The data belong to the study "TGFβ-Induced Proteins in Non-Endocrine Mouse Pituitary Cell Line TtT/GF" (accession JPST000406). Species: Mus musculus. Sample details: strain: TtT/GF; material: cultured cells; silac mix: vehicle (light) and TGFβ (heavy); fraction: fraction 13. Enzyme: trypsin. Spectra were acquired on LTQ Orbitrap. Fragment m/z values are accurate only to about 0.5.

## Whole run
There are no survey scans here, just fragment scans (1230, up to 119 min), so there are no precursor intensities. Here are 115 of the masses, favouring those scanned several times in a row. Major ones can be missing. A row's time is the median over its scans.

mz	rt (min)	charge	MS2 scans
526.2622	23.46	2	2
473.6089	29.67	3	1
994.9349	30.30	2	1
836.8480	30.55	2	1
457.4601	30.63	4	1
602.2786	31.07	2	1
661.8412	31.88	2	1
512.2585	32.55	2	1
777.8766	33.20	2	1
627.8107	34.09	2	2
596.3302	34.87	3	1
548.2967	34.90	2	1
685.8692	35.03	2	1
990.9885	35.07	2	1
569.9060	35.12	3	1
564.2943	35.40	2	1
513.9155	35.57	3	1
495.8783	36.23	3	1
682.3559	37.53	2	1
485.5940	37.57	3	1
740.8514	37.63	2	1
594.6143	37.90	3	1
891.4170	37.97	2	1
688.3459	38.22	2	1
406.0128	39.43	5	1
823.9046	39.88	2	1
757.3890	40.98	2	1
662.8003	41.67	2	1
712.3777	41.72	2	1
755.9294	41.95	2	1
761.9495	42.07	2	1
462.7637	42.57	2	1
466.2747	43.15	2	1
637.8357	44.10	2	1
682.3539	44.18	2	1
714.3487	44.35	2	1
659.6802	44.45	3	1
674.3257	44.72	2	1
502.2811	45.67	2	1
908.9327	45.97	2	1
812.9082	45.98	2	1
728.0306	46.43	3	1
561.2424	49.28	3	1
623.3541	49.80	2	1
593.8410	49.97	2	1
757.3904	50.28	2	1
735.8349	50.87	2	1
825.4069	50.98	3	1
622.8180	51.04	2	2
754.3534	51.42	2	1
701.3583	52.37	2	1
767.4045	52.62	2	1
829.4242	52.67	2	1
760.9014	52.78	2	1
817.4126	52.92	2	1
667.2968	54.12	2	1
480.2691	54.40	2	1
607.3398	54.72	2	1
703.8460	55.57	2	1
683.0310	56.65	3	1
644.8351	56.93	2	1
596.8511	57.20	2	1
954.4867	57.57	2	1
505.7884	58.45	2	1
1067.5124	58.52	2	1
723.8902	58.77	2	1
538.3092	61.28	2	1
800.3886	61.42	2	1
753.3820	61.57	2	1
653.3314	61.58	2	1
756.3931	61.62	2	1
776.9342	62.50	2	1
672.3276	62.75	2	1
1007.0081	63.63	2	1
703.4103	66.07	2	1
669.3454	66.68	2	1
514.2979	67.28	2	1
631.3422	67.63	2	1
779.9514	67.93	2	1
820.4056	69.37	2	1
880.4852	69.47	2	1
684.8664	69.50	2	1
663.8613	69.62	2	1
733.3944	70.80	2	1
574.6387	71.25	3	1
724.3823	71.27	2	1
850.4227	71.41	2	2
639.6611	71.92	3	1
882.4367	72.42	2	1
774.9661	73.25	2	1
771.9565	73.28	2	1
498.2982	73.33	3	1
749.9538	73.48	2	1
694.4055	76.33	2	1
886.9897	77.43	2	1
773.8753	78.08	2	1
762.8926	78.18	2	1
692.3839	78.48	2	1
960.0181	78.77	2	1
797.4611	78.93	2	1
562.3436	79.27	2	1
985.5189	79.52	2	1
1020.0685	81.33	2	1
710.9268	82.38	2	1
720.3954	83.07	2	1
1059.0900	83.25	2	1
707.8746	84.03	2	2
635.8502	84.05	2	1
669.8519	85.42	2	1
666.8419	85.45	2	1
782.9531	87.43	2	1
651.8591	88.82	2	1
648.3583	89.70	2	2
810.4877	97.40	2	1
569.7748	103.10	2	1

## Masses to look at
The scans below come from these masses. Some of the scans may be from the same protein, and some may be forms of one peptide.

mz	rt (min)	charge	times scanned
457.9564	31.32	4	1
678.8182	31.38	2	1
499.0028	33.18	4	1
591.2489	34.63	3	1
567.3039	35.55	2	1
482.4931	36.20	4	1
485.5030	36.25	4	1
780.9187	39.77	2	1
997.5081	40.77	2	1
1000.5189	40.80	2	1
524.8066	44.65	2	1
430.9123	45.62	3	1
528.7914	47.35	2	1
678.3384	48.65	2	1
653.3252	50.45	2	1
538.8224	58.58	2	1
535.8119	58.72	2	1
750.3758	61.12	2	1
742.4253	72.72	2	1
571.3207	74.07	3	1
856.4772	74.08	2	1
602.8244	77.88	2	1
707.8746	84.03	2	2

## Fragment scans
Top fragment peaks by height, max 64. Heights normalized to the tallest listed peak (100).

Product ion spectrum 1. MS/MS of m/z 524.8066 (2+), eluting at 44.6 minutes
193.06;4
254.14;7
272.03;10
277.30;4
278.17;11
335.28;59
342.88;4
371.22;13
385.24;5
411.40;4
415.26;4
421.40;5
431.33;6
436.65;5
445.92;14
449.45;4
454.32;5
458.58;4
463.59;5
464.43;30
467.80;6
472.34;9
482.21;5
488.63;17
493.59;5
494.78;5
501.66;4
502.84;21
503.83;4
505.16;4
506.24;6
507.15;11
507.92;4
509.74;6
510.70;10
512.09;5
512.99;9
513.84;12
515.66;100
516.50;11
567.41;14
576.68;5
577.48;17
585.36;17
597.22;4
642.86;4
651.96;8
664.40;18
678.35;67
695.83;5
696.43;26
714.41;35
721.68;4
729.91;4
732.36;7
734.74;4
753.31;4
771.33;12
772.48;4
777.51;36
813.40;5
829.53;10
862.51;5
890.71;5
Marked peaks:
* 278.17 = y(2)
* 335.28 = y(3)
* 464.43 = y(4)
* 577.48 = y(5)
* 678.35 = y(6)
* 777.51 = y(7)
* 445.92 = y(8)++
* 272.03 = b(3)
* 371.22 = b(4)
* 472.34 = b(5)
* 585.36 = b(6)
* 714.41 = b(7)
* 771.33 = b(8)
* 254.14 = b(3)-H2O
* 454.32 = b(5)-H2O
* 567.41 = b(6)-H2O
* 696.43 = b(7)-H2O
* 515.66 = precursor-H2O++
* 772.48 = b(8) 13C
Ranking:
  GTIVTIEGPR[Label:13C(6)] - firm

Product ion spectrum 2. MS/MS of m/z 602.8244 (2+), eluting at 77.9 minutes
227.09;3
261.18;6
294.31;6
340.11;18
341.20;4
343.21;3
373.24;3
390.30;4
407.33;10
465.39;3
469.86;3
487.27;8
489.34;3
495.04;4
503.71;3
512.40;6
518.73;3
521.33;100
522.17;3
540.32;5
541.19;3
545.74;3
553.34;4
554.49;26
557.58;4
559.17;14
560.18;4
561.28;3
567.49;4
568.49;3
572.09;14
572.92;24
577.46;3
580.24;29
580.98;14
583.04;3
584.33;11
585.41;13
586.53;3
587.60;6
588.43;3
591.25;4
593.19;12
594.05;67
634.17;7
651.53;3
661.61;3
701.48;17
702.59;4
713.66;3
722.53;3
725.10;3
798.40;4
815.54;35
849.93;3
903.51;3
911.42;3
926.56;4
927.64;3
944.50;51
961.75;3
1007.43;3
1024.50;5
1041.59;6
Marked peaks:
* 294.31 = y(2)
* 407.33 = y(3)
* 554.49 = y(4)
* 701.48 = y(5)
* 815.54 = y(6)
* 944.50 = y(7)
* 1041.59 = y(8)
* 521.33 = y(8)++
* 261.18 = b(2)
* 798.40 = b(6)
* 911.42 = b(7)
* 926.56 = y(7)-H2O
* 487.27 = b(4)-NH3
* 1007.43 = b(8)-NH3
* 594.05 = precursor-H2O++
* 702.59 = y(5) 13C
Ranking:
  YPENFFLLR[Label:13C(6)] - firm

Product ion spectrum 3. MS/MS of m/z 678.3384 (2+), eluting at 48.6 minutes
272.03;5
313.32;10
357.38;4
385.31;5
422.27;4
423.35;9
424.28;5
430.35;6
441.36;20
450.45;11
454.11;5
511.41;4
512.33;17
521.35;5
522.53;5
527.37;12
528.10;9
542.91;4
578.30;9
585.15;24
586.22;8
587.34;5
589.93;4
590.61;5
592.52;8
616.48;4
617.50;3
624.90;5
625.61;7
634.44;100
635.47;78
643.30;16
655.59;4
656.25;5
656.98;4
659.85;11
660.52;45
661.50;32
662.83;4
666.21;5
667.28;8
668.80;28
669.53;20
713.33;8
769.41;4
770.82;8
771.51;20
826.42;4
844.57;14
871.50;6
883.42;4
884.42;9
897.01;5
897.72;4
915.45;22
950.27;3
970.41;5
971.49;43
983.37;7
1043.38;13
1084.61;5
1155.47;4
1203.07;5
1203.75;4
Marked peaks:
* 313.32 = y(2)
* 441.36 = y(3)
* 512.33 = y(4)
* 643.30 = y(5)
* 771.51 = y(6)
* 884.42 = y(7)
* 971.49 = y(8)
* 1084.61 = y(9)
* 542.91 = y(9)++
* 1155.47 = y(10)
* 578.30 = y(10)++
* 272.03 = b(3)
* 385.31 = b(4)
* 585.15 = b(6)
* 713.33 = b(7)
* 844.57 = b(8)
* 915.45 = b(9)
* 1043.38 = b(10)
* 1203.75 = b(11)
* 423.35 = y(3)-H2O
* 454.11 = b(5)-H2O
* 826.42 = b(8)-H2O
* 357.38 = a(4)
* 669.53 = precursor-H2O++
* 586.22 = b(6) 13C
Ranking:
  AEAISLQMAQC[Carbamidomethyl]K[Label:13C(6)] - firm

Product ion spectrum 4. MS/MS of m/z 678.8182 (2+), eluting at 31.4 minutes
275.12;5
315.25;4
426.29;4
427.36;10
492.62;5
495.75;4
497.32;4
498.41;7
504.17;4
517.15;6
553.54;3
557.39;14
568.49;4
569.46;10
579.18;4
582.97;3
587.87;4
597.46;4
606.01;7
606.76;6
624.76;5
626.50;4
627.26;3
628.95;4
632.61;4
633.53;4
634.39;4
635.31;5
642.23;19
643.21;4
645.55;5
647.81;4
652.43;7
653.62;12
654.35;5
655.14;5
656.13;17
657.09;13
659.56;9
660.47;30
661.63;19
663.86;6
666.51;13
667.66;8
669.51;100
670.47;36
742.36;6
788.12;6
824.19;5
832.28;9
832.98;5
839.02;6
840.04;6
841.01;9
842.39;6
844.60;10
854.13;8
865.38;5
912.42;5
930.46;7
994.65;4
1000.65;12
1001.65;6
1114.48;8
Marked peaks:
* 427.36 = y(3)
* 498.41 = y(4)
* 569.46 = y(5)
* 1000.65 = y(9)
* 652.43 = y(6)-H2O
* 557.39 = b(5)-NH3
* 1001.65 = y(9) 13C
Ranking:
  LENC[Carbamidomethyl]GITAANC[Carbamidomethyl]K[Label:13C(6)] - firm

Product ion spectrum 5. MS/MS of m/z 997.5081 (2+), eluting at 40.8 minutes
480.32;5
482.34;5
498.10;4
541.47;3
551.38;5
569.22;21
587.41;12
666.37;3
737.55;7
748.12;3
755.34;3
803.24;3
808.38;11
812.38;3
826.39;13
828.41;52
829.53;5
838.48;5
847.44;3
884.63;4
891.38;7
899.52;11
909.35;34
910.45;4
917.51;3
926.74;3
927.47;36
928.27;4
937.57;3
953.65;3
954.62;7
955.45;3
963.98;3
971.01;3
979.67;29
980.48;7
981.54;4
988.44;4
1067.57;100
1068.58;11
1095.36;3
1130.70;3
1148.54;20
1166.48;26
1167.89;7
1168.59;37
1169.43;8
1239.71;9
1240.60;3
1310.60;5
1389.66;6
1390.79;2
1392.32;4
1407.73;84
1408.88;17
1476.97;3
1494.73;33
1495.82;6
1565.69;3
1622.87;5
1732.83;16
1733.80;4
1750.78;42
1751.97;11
Marked peaks:
* 828.41 = y(8)
* 899.52 = y(9)
* 1067.57 = y(11)
* 1168.59 = y(12)
* 1239.71 = y(13)
* 1310.60 = y(14)
* 1407.73 = y(15)
* 1494.73 = y(16)
* 748.12 = y(16)++
* 1622.87 = y(18)
* 847.44 = y(19)++
* 587.41 = b(8)
* 755.34 = b(10)
* 826.39 = b(11)
* 927.47 = b(12)
* 1166.48 = b(15)
* 1750.78 = b(21)
* 1389.66 = y(15)-H2O
* 482.34 = b(7)-H2O
* 569.22 = b(8)-H2O
* 666.37 = b(9)-H2O
* 808.38 = b(11)-H2O
* 909.35 = b(12)-H2O
* 1148.54 = b(15)-H2O
* 1732.83 = b(21)-H2O
* 988.44 = precursor-H2O++
* 829.53 = y(8) 13C
* 1068.58 = y(11) 13C
* 1169.43 = y(12) 13C
* 1240.60 = y(13) 13C
* 1408.88 = y(15) 13C
* 1495.82 = y(16) 13C
* 1733.80 = b(21)-H2O 13C
* 1751.97 = b(21) 13C
Ranking:
  AASAAGASPAATPAAPESGTIPK - firm

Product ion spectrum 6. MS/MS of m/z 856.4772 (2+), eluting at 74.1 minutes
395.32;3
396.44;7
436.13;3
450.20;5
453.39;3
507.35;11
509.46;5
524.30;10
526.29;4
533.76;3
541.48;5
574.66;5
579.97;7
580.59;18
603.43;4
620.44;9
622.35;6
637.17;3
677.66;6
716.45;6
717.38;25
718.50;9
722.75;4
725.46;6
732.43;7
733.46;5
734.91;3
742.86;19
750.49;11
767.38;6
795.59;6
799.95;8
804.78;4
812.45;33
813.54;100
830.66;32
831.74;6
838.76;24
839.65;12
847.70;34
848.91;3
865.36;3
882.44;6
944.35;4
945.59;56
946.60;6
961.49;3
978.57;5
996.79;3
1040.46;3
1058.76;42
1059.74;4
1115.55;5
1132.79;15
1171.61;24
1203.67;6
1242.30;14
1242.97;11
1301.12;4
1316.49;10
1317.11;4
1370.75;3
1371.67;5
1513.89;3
Marked peaks:
* 396.44 = y(4)
* 509.46 = y(5)
* 580.59 = y(6)
* 717.38 = y(7)
* 830.66 = y(8)
* 945.59 = y(9)
* 1058.76 = y(10)
* 1171.61 = y(11)
* 1242.97 = y(12)
* 1370.75 = y(13)
* 742.86 = y(14)++
* 541.48 = b(5)
* 767.38 = b(7)
* 882.44 = b(8)
* 1132.79 = b(10)
* 1203.67 = b(11)
* 813.54 = y(8)-NH3
* 453.39 = b(4)-NH3
* 524.30 = b(5)-NH3
* 750.49 = b(7)-NH3
* 978.57 = b(9)-NH3
* 1115.55 = b(10)-NH3
* 1513.89 = b(15)-H2O
* 847.70 = precursor-H2O++
* 718.50 = y(7) 13C
* 831.74 = y(8) 13C
* 946.60 = y(9) 13C
* 1059.74 = y(10) 13C
Ranking:
  NLNQALLDLHALGSAR[Label:13C(6)] - firm

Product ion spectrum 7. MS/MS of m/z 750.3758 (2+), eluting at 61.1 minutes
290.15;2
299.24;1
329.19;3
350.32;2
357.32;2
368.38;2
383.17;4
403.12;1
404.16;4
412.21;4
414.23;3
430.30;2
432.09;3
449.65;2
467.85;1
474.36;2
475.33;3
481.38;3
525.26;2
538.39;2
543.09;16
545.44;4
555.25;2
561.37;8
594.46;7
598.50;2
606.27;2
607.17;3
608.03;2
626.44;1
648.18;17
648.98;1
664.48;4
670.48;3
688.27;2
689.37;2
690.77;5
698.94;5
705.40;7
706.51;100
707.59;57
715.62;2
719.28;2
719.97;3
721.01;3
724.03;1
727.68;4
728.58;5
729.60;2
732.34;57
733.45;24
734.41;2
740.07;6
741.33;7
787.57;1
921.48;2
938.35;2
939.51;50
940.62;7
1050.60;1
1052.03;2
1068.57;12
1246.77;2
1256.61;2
Marked peaks:
* 545.44 = y(5)
* 939.51 = y(9)
* 1068.57 = y(10)
* 664.48 = y(13)++
* 432.09 = b(5)
* 561.37 = b(6)
* 728.58 = y(7)-NH3
* 414.23 = b(5)-H2O
* 543.09 = b(6)-H2O
* 404.16 = a(5)
* 729.60 = y(7)-NH3 13C
* 940.62 = y(9) 13C
Ranking:
  ATAGMEPPSLFGSTK[Label:13C(6)] - fair

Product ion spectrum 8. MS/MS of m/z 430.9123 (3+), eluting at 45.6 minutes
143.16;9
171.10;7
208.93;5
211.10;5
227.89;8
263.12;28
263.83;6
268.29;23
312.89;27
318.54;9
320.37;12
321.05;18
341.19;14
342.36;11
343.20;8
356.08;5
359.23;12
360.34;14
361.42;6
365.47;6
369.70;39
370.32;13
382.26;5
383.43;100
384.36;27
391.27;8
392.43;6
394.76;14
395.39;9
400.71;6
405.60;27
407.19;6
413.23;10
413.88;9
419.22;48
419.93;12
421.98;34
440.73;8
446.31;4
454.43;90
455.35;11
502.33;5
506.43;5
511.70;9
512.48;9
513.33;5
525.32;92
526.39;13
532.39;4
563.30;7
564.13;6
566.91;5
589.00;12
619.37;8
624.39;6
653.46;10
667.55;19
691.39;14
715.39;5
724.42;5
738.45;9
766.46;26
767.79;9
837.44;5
Marked peaks:
* 268.29 = y(2)
* 383.43 = y(3)
* 454.43 = y(4)
* 525.32 = y(5)
* 624.39 = y(6)
* 312.89 = y(6)++
* 369.70 = y(7)++
* 667.55 = b(6)
* 766.46 = b(7)
* 837.44 = b(8)
* 370.32 = a(3)
* 419.22 = y(8)++ or b(8)++
* 384.36 = y(3) 13C
* 526.39 = y(5) 13C
Ranking:
  FLHGVIVAADSR[Label:13C(6)] - firm

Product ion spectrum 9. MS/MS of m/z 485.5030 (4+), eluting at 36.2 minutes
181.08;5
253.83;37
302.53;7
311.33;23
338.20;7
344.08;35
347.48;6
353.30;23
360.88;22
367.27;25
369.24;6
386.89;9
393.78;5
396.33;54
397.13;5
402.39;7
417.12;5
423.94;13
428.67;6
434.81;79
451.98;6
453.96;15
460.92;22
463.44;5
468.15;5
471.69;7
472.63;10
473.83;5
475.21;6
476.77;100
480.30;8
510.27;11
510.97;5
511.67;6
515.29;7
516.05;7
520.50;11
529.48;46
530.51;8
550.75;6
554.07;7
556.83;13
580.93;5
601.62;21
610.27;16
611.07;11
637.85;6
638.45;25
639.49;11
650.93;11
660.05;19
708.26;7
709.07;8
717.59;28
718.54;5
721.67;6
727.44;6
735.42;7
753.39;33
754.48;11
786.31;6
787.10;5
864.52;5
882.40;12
Marked peaks:
* 181.08 = y(1)
* 367.27 = y(2)
* 480.30 = y(3)
* 638.45 = y(5)
* 753.39 = y(6)
* 882.40 = y(7)
* 510.27 = y(8)++
* 610.27 = y(10)++
* 660.05 = y(11)++
* 717.59 = y(12)++
* 556.83 = y(14)+++
* 369.24 = b(3)
* 253.83 = b(4)++
* 311.33 = b(5)++
* 360.88 = b(6)++
* 460.92 = b(8)++
* 529.48 = b(9)++
* 353.30 = b(9)+++
* 396.33 = b(10)+++
* 434.81 = b(11)+++
* 453.96 = b(12)+++
* 735.42 = y(6)-H2O
* 864.52 = y(7)-H2O
* 520.50 = b(9)-H2O++
* 601.62 = y(15)+++ or y(10)-H2O++
* 639.49 = y(5) 13C
* 754.48 = y(6) 13C
Ranking:
  HK[Label:13C(6)]PHDVLSHEDGTLWR[Label:13C(6)] - firm

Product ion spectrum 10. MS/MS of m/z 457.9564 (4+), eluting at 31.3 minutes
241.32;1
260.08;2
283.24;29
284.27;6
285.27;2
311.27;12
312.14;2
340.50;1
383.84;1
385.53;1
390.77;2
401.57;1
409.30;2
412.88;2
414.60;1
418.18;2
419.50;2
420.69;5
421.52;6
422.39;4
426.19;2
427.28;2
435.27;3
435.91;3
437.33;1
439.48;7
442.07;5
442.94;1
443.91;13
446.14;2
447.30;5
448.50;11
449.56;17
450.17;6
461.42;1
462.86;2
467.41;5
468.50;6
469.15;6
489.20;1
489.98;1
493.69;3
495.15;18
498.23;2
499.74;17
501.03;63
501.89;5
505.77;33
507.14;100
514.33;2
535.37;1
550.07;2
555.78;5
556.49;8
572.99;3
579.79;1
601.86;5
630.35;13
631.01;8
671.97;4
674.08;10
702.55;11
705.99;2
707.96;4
Marked peaks:
* 630.35 = y(11)++
* 674.08 = y(12)++
* 449.56 = y(12)+++
* 702.55 = y(13)++
* 507.14 = y(14)+++
* 311.27 = b(2)
* 501.03 = y(14)-H2O+++
* 283.24 = a(2)
Ranking:
  YFDGSGGNNHAVEHYR[Label:13C(6)] - firm

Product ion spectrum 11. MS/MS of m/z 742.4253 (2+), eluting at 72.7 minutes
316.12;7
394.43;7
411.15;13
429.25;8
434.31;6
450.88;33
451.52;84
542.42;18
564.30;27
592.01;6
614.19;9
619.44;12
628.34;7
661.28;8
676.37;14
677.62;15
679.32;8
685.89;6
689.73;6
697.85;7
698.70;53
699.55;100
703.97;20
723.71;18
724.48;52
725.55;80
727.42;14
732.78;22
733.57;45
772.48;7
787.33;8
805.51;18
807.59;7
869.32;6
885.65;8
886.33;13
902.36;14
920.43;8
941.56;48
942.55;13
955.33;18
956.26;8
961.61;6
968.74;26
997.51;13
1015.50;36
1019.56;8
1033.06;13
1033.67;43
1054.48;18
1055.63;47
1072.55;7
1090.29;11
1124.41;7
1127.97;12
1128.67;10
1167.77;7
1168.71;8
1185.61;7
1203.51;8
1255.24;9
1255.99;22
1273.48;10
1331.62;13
Marked peaks:
* 394.43 = y(3)
* 451.52 = y(4)
* 564.30 = y(5)
* 677.62 = y(6)
* 805.51 = y(7)
* 968.74 = y(8)
* 1055.63 = y(9)
* 1168.71 = y(10)
* 1255.99 = y(11)
* 316.12 = b(3)
* 429.25 = b(4)
* 679.32 = b(6)
* 807.59 = b(7)
* 920.43 = b(8)
* 1033.67 = b(9)
* 1331.62 = b(12)
* 434.31 = y(4)-NH3
* 411.15 = b(4)-H2O
* 661.28 = b(6)-H2O
* 1072.55 = b(10)-H2O
* 1185.61 = b(11)-H2O
* 733.57 = precursor-H2O++
Ranking:
  VESLSYQLLGLQK[Label:13C(6)] - firm

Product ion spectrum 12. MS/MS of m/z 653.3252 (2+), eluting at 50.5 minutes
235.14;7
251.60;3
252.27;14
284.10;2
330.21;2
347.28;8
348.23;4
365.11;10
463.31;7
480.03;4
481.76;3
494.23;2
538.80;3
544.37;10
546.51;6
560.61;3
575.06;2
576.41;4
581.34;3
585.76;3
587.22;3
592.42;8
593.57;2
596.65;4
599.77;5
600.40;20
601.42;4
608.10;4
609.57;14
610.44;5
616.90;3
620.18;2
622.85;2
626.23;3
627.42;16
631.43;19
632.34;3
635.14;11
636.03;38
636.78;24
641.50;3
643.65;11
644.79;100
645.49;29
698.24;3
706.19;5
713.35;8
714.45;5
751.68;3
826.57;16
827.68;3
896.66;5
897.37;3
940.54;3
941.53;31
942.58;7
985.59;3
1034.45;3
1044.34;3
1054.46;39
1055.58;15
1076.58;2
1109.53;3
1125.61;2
Marked peaks:
* 600.40 = y(4)
* 713.35 = y(5)
* 826.57 = y(6)
* 941.53 = y(7)
* 1054.46 = y(8)
* 252.27 = b(2)
* 365.11 = b(3)
* 1125.61 = b(9)
* 235.14 = b(2)-NH3
* 347.28 = b(3)-H2O
* 463.31 = b(4)-NH3
* 576.41 = b(5)-NH3
* 644.79 = precursor-H2O++
* 601.42 = y(4) 13C
* 827.68 = y(6) 13C
* 942.58 = y(7) 13C
* 1055.58 = y(8) 13C
Ranking:
  NHLDILC[Carbamidomethyl]C[Carbamidomethyl]VR[Label:13C(6)] - firm

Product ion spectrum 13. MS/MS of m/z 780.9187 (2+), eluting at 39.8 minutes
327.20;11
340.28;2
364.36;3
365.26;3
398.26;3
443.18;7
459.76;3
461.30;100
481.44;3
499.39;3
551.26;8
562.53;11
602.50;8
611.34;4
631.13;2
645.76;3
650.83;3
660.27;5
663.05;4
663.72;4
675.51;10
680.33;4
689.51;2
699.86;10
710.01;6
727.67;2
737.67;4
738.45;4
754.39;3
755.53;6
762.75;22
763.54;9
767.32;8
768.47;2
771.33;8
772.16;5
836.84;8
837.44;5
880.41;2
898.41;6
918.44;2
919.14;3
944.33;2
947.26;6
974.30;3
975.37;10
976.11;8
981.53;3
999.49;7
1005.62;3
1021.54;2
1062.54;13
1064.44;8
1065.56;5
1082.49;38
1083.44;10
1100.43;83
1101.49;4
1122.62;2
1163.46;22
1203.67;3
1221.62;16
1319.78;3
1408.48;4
Marked peaks:
* 461.30 = y(4)
* 1005.62 = y(9)
* 1062.54 = y(10)
* 1163.46 = y(11)
* 1319.78 = y(13)
* 710.01 = y(14)++
* 398.26 = b(5)
* 499.39 = b(6)
* 898.41 = b(10)
* 999.49 = b(11)
* 1100.43 = b(12)
* 443.18 = y(4)-H2O
* 767.32 = b(9)-H2O
* 880.41 = b(10)-H2O
* 981.53 = b(11)-H2O
* 1082.49 = b(12)-H2O
* 1083.44 = b(12)-H2O 13C
* 1101.49 = b(12) 13C
Ranking:
  AAVGVTGNDITTPPNK[Label:13C(6)] - firm

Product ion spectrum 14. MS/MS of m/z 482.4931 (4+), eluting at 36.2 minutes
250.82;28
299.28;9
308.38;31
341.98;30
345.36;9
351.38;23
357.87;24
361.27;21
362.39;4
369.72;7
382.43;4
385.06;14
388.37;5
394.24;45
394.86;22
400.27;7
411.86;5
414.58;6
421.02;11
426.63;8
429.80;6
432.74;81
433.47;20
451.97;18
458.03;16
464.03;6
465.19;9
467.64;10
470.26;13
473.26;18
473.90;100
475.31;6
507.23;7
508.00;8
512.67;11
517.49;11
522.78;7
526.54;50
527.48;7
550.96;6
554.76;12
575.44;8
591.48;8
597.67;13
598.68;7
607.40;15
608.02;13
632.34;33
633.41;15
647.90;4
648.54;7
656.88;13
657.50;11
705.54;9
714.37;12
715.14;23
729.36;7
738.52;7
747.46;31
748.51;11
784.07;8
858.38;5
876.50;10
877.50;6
Marked peaks:
* 361.27 = y(2)
* 575.44 = y(4)
* 632.34 = y(5)
* 747.46 = y(6)
* 876.50 = y(7)
* 507.23 = y(8)++
* 550.96 = y(9)++
* 607.40 = y(10)++
* 656.88 = y(11)++
* 250.82 = b(4)++
* 308.38 = b(5)++
* 357.87 = b(6)++
* 458.03 = b(8)++
* 526.54 = b(9)++
* 351.38 = b(9)+++
* 394.24 = b(10)+++
* 432.74 = b(11)+++
* 784.07 = b(14)++
* 729.36 = y(6)-H2O
* 858.38 = y(7)-H2O
* 714.37 = b(6) or y(12)++
* 362.39 = y(2) 13C
* 633.41 = y(5) 13C
* 748.51 = y(6) 13C
* 877.50 = y(7) 13C
Ranking:
  HKPHDVLSHEDGTLWR - firm

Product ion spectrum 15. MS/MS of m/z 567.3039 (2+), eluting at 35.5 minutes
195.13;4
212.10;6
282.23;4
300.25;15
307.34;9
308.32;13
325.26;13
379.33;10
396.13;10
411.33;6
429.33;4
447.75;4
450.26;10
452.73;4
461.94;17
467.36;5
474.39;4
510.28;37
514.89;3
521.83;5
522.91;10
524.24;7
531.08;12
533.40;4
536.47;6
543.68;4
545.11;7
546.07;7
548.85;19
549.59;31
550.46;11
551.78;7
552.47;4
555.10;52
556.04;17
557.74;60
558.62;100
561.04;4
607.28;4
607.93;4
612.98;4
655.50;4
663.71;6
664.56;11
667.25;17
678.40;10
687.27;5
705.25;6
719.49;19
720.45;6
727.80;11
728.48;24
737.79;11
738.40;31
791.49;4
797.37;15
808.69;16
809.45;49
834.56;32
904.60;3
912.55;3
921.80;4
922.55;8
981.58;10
Marked peaks:
* 300.25 = y(2)
* 429.33 = y(3)
* 667.25 = y(5)
* 738.40 = y(6)
* 809.45 = y(7)
* 922.55 = y(8)
* 461.94 = y(8)++
* 510.28 = y(9)++
* 212.10 = b(2)
* 325.26 = b(3)
* 396.13 = b(4)
* 467.36 = b(5)
* 834.56 = b(8)
* 981.58 = b(9)
* 282.23 = y(2)-H2O
* 411.33 = y(3)-H2O
* 791.49 = y(7)-H2O
* 904.60 = y(8)-H2O
* 195.13 = b(2)-NH3
* 307.34 = b(3)-H2O
* 308.32 = b(3)-NH3
* 379.33 = b(4)-NH3
* 450.26 = b(5)-NH3
* 558.62 = precursor-H2O++
Ranking:
  NPLAATHEFK[Label:13C(6)] - firm

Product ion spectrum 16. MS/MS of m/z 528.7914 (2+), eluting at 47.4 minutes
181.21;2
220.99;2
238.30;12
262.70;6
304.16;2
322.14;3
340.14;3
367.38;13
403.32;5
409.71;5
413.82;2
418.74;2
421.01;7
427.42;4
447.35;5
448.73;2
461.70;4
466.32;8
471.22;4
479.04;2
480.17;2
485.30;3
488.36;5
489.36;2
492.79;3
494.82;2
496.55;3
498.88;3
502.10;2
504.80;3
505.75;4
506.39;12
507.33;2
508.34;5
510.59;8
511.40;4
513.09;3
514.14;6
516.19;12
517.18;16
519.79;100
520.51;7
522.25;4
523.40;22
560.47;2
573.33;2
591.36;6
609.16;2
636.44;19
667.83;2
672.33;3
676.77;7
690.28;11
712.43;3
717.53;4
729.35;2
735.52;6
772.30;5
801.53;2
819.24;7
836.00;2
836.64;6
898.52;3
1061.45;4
Marked peaks:
* 181.21 = y(1)
* 238.30 = y(2)
* 367.38 = y(3)
* 466.32 = y(4)
* 523.40 = y(5)
* 636.44 = y(6)
* 735.52 = y(7)
* 836.64 = y(8)
* 322.14 = b(3)
* 591.36 = b(6)
* 690.28 = b(7)
* 717.53 = y(7)-H2O
* 304.16 = b(3)-H2O
* 403.32 = b(4)-H2O
* 516.19 = b(5)-H2O
* 573.33 = b(6)-H2O
* 672.33 = b(7)-H2O
* 801.53 = b(8)-H2O
* 506.39 = y(5)-NH3 or a(5)
* 519.79 = precursor-H2O++
Ranking:
  GYTVLGVEGR[Label:13C(6)] - firm

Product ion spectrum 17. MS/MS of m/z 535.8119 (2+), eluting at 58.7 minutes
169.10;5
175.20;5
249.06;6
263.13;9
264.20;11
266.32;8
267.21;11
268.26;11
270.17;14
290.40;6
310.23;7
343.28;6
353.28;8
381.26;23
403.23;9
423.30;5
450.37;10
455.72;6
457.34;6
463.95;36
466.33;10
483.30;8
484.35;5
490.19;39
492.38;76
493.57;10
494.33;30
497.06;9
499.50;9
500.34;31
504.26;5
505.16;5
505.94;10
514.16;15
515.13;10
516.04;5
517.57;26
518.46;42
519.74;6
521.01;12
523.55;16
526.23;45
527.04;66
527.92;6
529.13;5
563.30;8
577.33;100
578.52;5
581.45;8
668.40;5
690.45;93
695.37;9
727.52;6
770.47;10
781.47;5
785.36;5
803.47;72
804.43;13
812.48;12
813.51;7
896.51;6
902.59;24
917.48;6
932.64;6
Marked peaks:
* 175.20 = y(1)
* 403.23 = y(3)
* 490.19 = y(4)
* 577.33 = y(5)
* 690.45 = y(6)
* 803.47 = y(7)
* 902.59 = y(8)
* 500.34 = y(9)++
* 169.10 = b(2)
* 381.26 = b(4)
* 494.33 = b(5)
* 581.45 = b(6)
* 668.40 = b(7)
* 781.47 = b(8)
* 896.51 = b(9)
* 563.30 = b(6)-H2O
* 353.28 = a(4)
* 466.33 = a(5)
* 527.04 = precursor-H2O++
* 578.52 = y(5) 13C
* 804.43 = y(7) 13C
Ranking:
  APVLLSSLDR - firm

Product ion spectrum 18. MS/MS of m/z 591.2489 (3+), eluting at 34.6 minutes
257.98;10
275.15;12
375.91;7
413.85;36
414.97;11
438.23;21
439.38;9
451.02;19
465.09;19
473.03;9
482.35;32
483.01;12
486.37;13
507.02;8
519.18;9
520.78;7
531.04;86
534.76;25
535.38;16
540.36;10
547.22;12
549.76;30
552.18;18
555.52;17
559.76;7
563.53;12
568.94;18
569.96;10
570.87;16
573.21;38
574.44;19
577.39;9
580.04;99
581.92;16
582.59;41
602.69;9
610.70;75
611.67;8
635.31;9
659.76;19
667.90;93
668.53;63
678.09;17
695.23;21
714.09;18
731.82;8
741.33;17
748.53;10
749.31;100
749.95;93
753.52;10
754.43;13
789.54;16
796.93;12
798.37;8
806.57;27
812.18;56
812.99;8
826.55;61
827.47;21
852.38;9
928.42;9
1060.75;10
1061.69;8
Marked peaks:
* 486.37 = y(4)
* 826.55 = y(7)
* 413.85 = y(7)++
* 482.35 = y(8)++
* 1060.75 = y(9)
* 531.04 = y(9)++
* 610.70 = y(10)++
* 667.90 = y(11)++
* 749.31 = y(12)++
* 806.57 = y(13)++
* 275.15 = b(2)
* 438.23 = b(3)
* 552.18 = b(4)
* 695.23 = b(5)-NH3
* 928.42 = b(7)-H2O
* 827.47 = y(7) 13C
* 1061.69 = y(9) 13C
Ranking:
  C[Carbamidomethyl]NYNC[Carbamidomethyl]PHPNEASFR[Label:13C(6)] - firm

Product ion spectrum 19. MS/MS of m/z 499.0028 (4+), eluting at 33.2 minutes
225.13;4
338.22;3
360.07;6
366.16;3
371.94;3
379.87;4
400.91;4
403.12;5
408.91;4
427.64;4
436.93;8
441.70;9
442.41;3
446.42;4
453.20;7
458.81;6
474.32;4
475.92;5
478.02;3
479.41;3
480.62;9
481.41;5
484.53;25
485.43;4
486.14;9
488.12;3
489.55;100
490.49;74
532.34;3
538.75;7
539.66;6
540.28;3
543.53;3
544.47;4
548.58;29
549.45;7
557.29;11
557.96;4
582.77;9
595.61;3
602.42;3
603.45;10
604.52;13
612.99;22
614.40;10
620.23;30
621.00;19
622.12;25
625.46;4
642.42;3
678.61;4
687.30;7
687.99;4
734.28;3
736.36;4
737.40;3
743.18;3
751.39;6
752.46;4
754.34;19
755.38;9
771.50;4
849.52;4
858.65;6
Marked peaks:
* 557.29 = y(9)++
* 622.12 = y(10)++
* 582.77 = y(14)+++
* 620.23 = b(5)
* 751.39 = b(6)
* 612.99 = y(10)-H2O++
Ranking:
  K[Label:13C(6)]LDQEMEQLNHHTTTR[Label:13C(6)] - firm

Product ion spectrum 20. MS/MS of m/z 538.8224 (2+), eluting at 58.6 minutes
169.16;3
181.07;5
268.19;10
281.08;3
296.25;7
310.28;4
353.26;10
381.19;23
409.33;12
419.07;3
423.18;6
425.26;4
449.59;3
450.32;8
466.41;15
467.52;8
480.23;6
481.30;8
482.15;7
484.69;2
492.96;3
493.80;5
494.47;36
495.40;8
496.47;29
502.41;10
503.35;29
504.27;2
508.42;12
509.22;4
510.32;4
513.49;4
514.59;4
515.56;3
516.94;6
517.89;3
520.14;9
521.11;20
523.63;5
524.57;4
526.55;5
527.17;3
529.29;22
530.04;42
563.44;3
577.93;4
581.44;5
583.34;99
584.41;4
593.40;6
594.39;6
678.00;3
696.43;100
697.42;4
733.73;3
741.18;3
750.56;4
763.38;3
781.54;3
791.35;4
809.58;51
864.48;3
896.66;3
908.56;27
Relative to scan 17, this peptide measures about 6.02 Da heavier. The peaks in common include scan 17's b(2), b(4), b(5), b(6), b(8) and b(9). Moved by the same mass: that scan's y(3) to 409.33, y(4) to 496.47, y(5) to 583.34, y(6) to 696.43, y(7) to 809.58.
Marked peaks:
* 296.25 = y(2)
* 409.33 = y(3)
* 496.47 = y(4)
* 583.34 = y(5)
* 696.43 = y(6)
* 809.58 = y(7)
* 908.56 = y(8)
* 503.35 = y(9)++
* 169.16 = b(2)
* 268.19 = b(3)
* 381.19 = b(4)
* 494.47 = b(5)
* 581.44 = b(6)
* 781.54 = b(8)
* 896.66 = b(9)
* 563.44 = b(6)-H2O
* 353.26 = a(4)
* 466.41 = a(5)
* 530.04 = precursor-H2O++
* 495.40 = b(5) 13C
* 584.41 = y(5) 13C
* 697.42 = y(6) 13C
Ranking:
  APVLLSSLDR[Label:13C(6)] - firm

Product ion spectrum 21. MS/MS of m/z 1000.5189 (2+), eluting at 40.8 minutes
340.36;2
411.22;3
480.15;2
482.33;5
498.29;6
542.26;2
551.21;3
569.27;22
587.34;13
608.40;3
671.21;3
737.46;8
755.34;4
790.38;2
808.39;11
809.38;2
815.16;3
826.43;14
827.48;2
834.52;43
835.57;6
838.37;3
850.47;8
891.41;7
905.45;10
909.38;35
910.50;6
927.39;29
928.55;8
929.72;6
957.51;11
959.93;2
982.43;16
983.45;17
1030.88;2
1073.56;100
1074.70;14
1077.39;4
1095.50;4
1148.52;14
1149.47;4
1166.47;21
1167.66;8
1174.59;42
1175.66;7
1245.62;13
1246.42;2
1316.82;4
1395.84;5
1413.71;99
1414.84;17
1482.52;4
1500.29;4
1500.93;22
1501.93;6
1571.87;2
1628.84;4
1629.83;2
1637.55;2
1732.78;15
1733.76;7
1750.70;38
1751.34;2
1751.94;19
Compared with scan 5, the neutral mass is about 6.02 Da heavier. Recurring here: scan 5's b(8), b(10), b(11), b(12), b(15) and b(21). Shifted by that mass: scan 5's y(8) to 834.52, y(9) to 905.45, y(11) to 1073.56, y(12) to 1174.59, y(13) to 1245.62.
Marked peaks:
* 608.40 = y(6)
* 834.52 = y(8)
* 905.45 = y(9)
* 1073.56 = y(11)
* 1174.59 = y(12)
* 1245.62 = y(13)
* 1413.71 = y(15)
* 1500.93 = y(16)
* 1571.87 = y(17)
* 1628.84 = y(18)
* 850.47 = y(19)++
* 587.34 = b(8)
* 755.34 = b(10)
* 826.43 = b(11)
* 927.39 = b(12)
* 1095.50 = b(14)
* 1166.47 = b(15)
* 1750.70 = b(21)
* 1395.84 = y(15)-H2O
* 411.22 = b(6)-H2O
* 482.33 = b(7)-H2O
* 569.27 = b(8)-H2O
* 808.39 = b(11)-H2O
* 909.38 = b(12)-H2O
* 1077.39 = b(14)-H2O
* 1148.52 = b(15)-H2O
* 1732.78 = b(21)-H2O
* 827.48 = b(11) 13C
* 835.57 = y(8) 13C
* 910.50 = b(12)-H2O 13C
* 928.55 = b(12) 13C
* 1074.70 = y(11) 13C
* 1149.47 = b(15)-H2O 13C
* 1167.66 = b(15) 13C
* 1175.66 = y(12) 13C
* 1414.84 = y(15) 13C
* 1501.93 = y(16) 13C
* 1629.83 = y(18) 13C
* 1733.76 = b(21)-H2O 13C
Ranking:
  AASAAGASPAATPAAPESGTIPK[Label:13C(6)] - firm

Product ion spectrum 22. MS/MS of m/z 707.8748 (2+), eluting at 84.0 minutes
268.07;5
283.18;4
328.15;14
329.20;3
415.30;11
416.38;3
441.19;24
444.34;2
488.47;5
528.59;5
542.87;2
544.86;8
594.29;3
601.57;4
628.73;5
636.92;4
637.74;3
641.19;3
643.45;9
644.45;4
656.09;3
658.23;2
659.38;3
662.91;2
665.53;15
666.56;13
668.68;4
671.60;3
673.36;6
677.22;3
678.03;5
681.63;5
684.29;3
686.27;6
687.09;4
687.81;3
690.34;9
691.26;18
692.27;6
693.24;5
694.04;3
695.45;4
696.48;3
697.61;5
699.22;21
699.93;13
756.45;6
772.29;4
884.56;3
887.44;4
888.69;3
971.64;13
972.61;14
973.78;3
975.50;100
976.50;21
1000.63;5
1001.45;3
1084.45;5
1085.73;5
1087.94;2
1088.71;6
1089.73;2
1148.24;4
Marked peaks:
* 415.30 = y(3)
* 643.45 = y(5)
* 756.45 = y(6)
* 884.56 = y(7)
* 971.64 = y(8)
* 542.87 = y(9)++
* 636.92 = y(11)++
* 444.34 = b(5)
* 659.38 = b(7)
* 887.44 = b(9)
* 1000.63 = b(10)
* 972.61 = a(10)
* 699.22 = precursor-H2O++
* 644.45 = y(5) 13C
* 1001.45 = b(10) 13C
Ranking:
  AAGMLSQLDLFSR[Label:13C(6)] - firm

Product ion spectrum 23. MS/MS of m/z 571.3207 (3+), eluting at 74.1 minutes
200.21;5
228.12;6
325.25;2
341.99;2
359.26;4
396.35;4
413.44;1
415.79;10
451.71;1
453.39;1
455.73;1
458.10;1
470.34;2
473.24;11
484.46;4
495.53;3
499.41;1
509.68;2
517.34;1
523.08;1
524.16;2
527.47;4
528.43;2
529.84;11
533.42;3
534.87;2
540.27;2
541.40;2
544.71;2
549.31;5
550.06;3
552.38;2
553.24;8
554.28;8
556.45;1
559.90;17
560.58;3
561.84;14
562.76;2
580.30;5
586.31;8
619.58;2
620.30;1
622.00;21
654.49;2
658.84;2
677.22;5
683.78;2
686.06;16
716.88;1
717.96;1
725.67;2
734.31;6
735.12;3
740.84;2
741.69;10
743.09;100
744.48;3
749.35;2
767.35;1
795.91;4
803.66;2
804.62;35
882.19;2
Same neutral mass as scan 6, in a different charge state and at about the same time. The peaks in common include that scan's b(5), y(4), y(6) and y(14)++.
Marked peaks:
* 396.35 = y(4)
* 580.30 = y(6)
* 359.26 = y(7)++
* 415.79 = y(8)++
* 473.24 = y(9)++
* 529.84 = y(10)++
* 586.31 = y(11)++
* 622.00 = y(12)++
* 686.06 = y(13)++
* 743.09 = y(14)++
* 228.12 = b(2)
* 541.40 = b(5)
* 200.21 = a(2)
Ranking:
  NLNQALLDLHALGSAR[Label:13C(6)] - firm

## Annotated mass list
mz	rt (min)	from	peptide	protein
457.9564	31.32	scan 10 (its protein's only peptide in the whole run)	YFDGSGGNNHAVEHYR[Label:13C(6)]	Usp5 (rests on one peptide)
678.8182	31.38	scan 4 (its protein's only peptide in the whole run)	LENC[Carbamidomethyl]GITAANC[Carbamidomethyl]K[Label:13C(6)]	Rnh1 (rests on one peptide)
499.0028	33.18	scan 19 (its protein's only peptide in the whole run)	K[Label:13C(6)]LDQEMEQLNHHTTTR[Label:13C(6)]	Rad50 (rests on one peptide)
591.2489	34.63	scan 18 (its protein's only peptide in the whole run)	C[Carbamidomethyl]NYNC[Carbamidomethyl]PHPNEASFR[Label:13C(6)]	Ccn1 (rests on one peptide)
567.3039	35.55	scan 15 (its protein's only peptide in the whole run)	NPLAATHEFK[Label:13C(6)]	Zc3h7b (rests on one peptide)
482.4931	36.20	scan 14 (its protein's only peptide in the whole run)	HKPHDVLSHEDGTLWR	Nup188 (rests on one peptide)
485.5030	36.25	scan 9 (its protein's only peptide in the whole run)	HK[Label:13C(6)]PHDVLSHEDGTLWR[Label:13C(6)]	Nup188 (rests on one peptide)
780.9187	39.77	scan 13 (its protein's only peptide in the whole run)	AAVGVTGNDITTPPNK[Label:13C(6)]	Map4 (rests on one peptide)
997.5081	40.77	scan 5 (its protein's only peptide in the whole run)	AASAAGASPAATPAAPESGTIPK	Agps (rests on one peptide)
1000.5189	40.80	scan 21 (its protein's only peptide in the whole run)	AASAAGASPAATPAAPESGTIPK[Label:13C(6)]	Agps (rests on one peptide)
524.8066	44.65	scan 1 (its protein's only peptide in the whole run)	GTIVTIEGPR[Label:13C(6)]	Mtap (rests on one peptide)
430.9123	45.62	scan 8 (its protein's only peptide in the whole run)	FLHGVIVAADSR[Label:13C(6)]	Psmb5 (rests on one peptide)
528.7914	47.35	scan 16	GYTVLGVEGR[Label:13C(6)]	Fasn
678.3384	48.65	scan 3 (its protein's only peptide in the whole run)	AEAISLQMAQC[Carbamidomethyl]K[Label:13C(6)]	Tbc1d15 (rests on one peptide)
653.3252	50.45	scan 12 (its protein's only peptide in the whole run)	NHLDILC[Carbamidomethyl]C[Carbamidomethyl]VR[Label:13C(6)]	Npc1 (rests on one peptide)
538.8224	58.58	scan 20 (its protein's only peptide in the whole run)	APVLLSSLDR[Label:13C(6)]	Ptgfrn (rests on one peptide)
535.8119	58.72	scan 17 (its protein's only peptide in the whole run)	APVLLSSLDR	Ptgfrn (rests on one peptide)
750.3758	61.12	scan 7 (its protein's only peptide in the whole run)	ATAGMEPPSLFGSTK[Label:13C(6)] (uncertain)	Nup50, if the peptide is right (rests on one peptide)
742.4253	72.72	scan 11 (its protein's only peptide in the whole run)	VESLSYQLLGLQK[Label:13C(6)]	Lmnb2 (rests on one peptide)
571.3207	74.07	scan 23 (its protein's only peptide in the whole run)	NLNQALLDLHALGSAR[Label:13C(6)]	Ftl1 (rests on one peptide)
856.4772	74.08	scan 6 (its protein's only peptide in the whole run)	NLNQALLDLHALGSAR[Label:13C(6)]	Ftl1 (rests on one peptide)
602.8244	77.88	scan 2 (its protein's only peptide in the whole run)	YPENFFLLR[Label:13C(6)]	Ppp1ca (or a close relative) (rests on one peptide)
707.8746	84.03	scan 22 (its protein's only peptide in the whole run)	AAGMLSQLDLFSR[Label:13C(6)]	Igbp1 (rests on one peptide)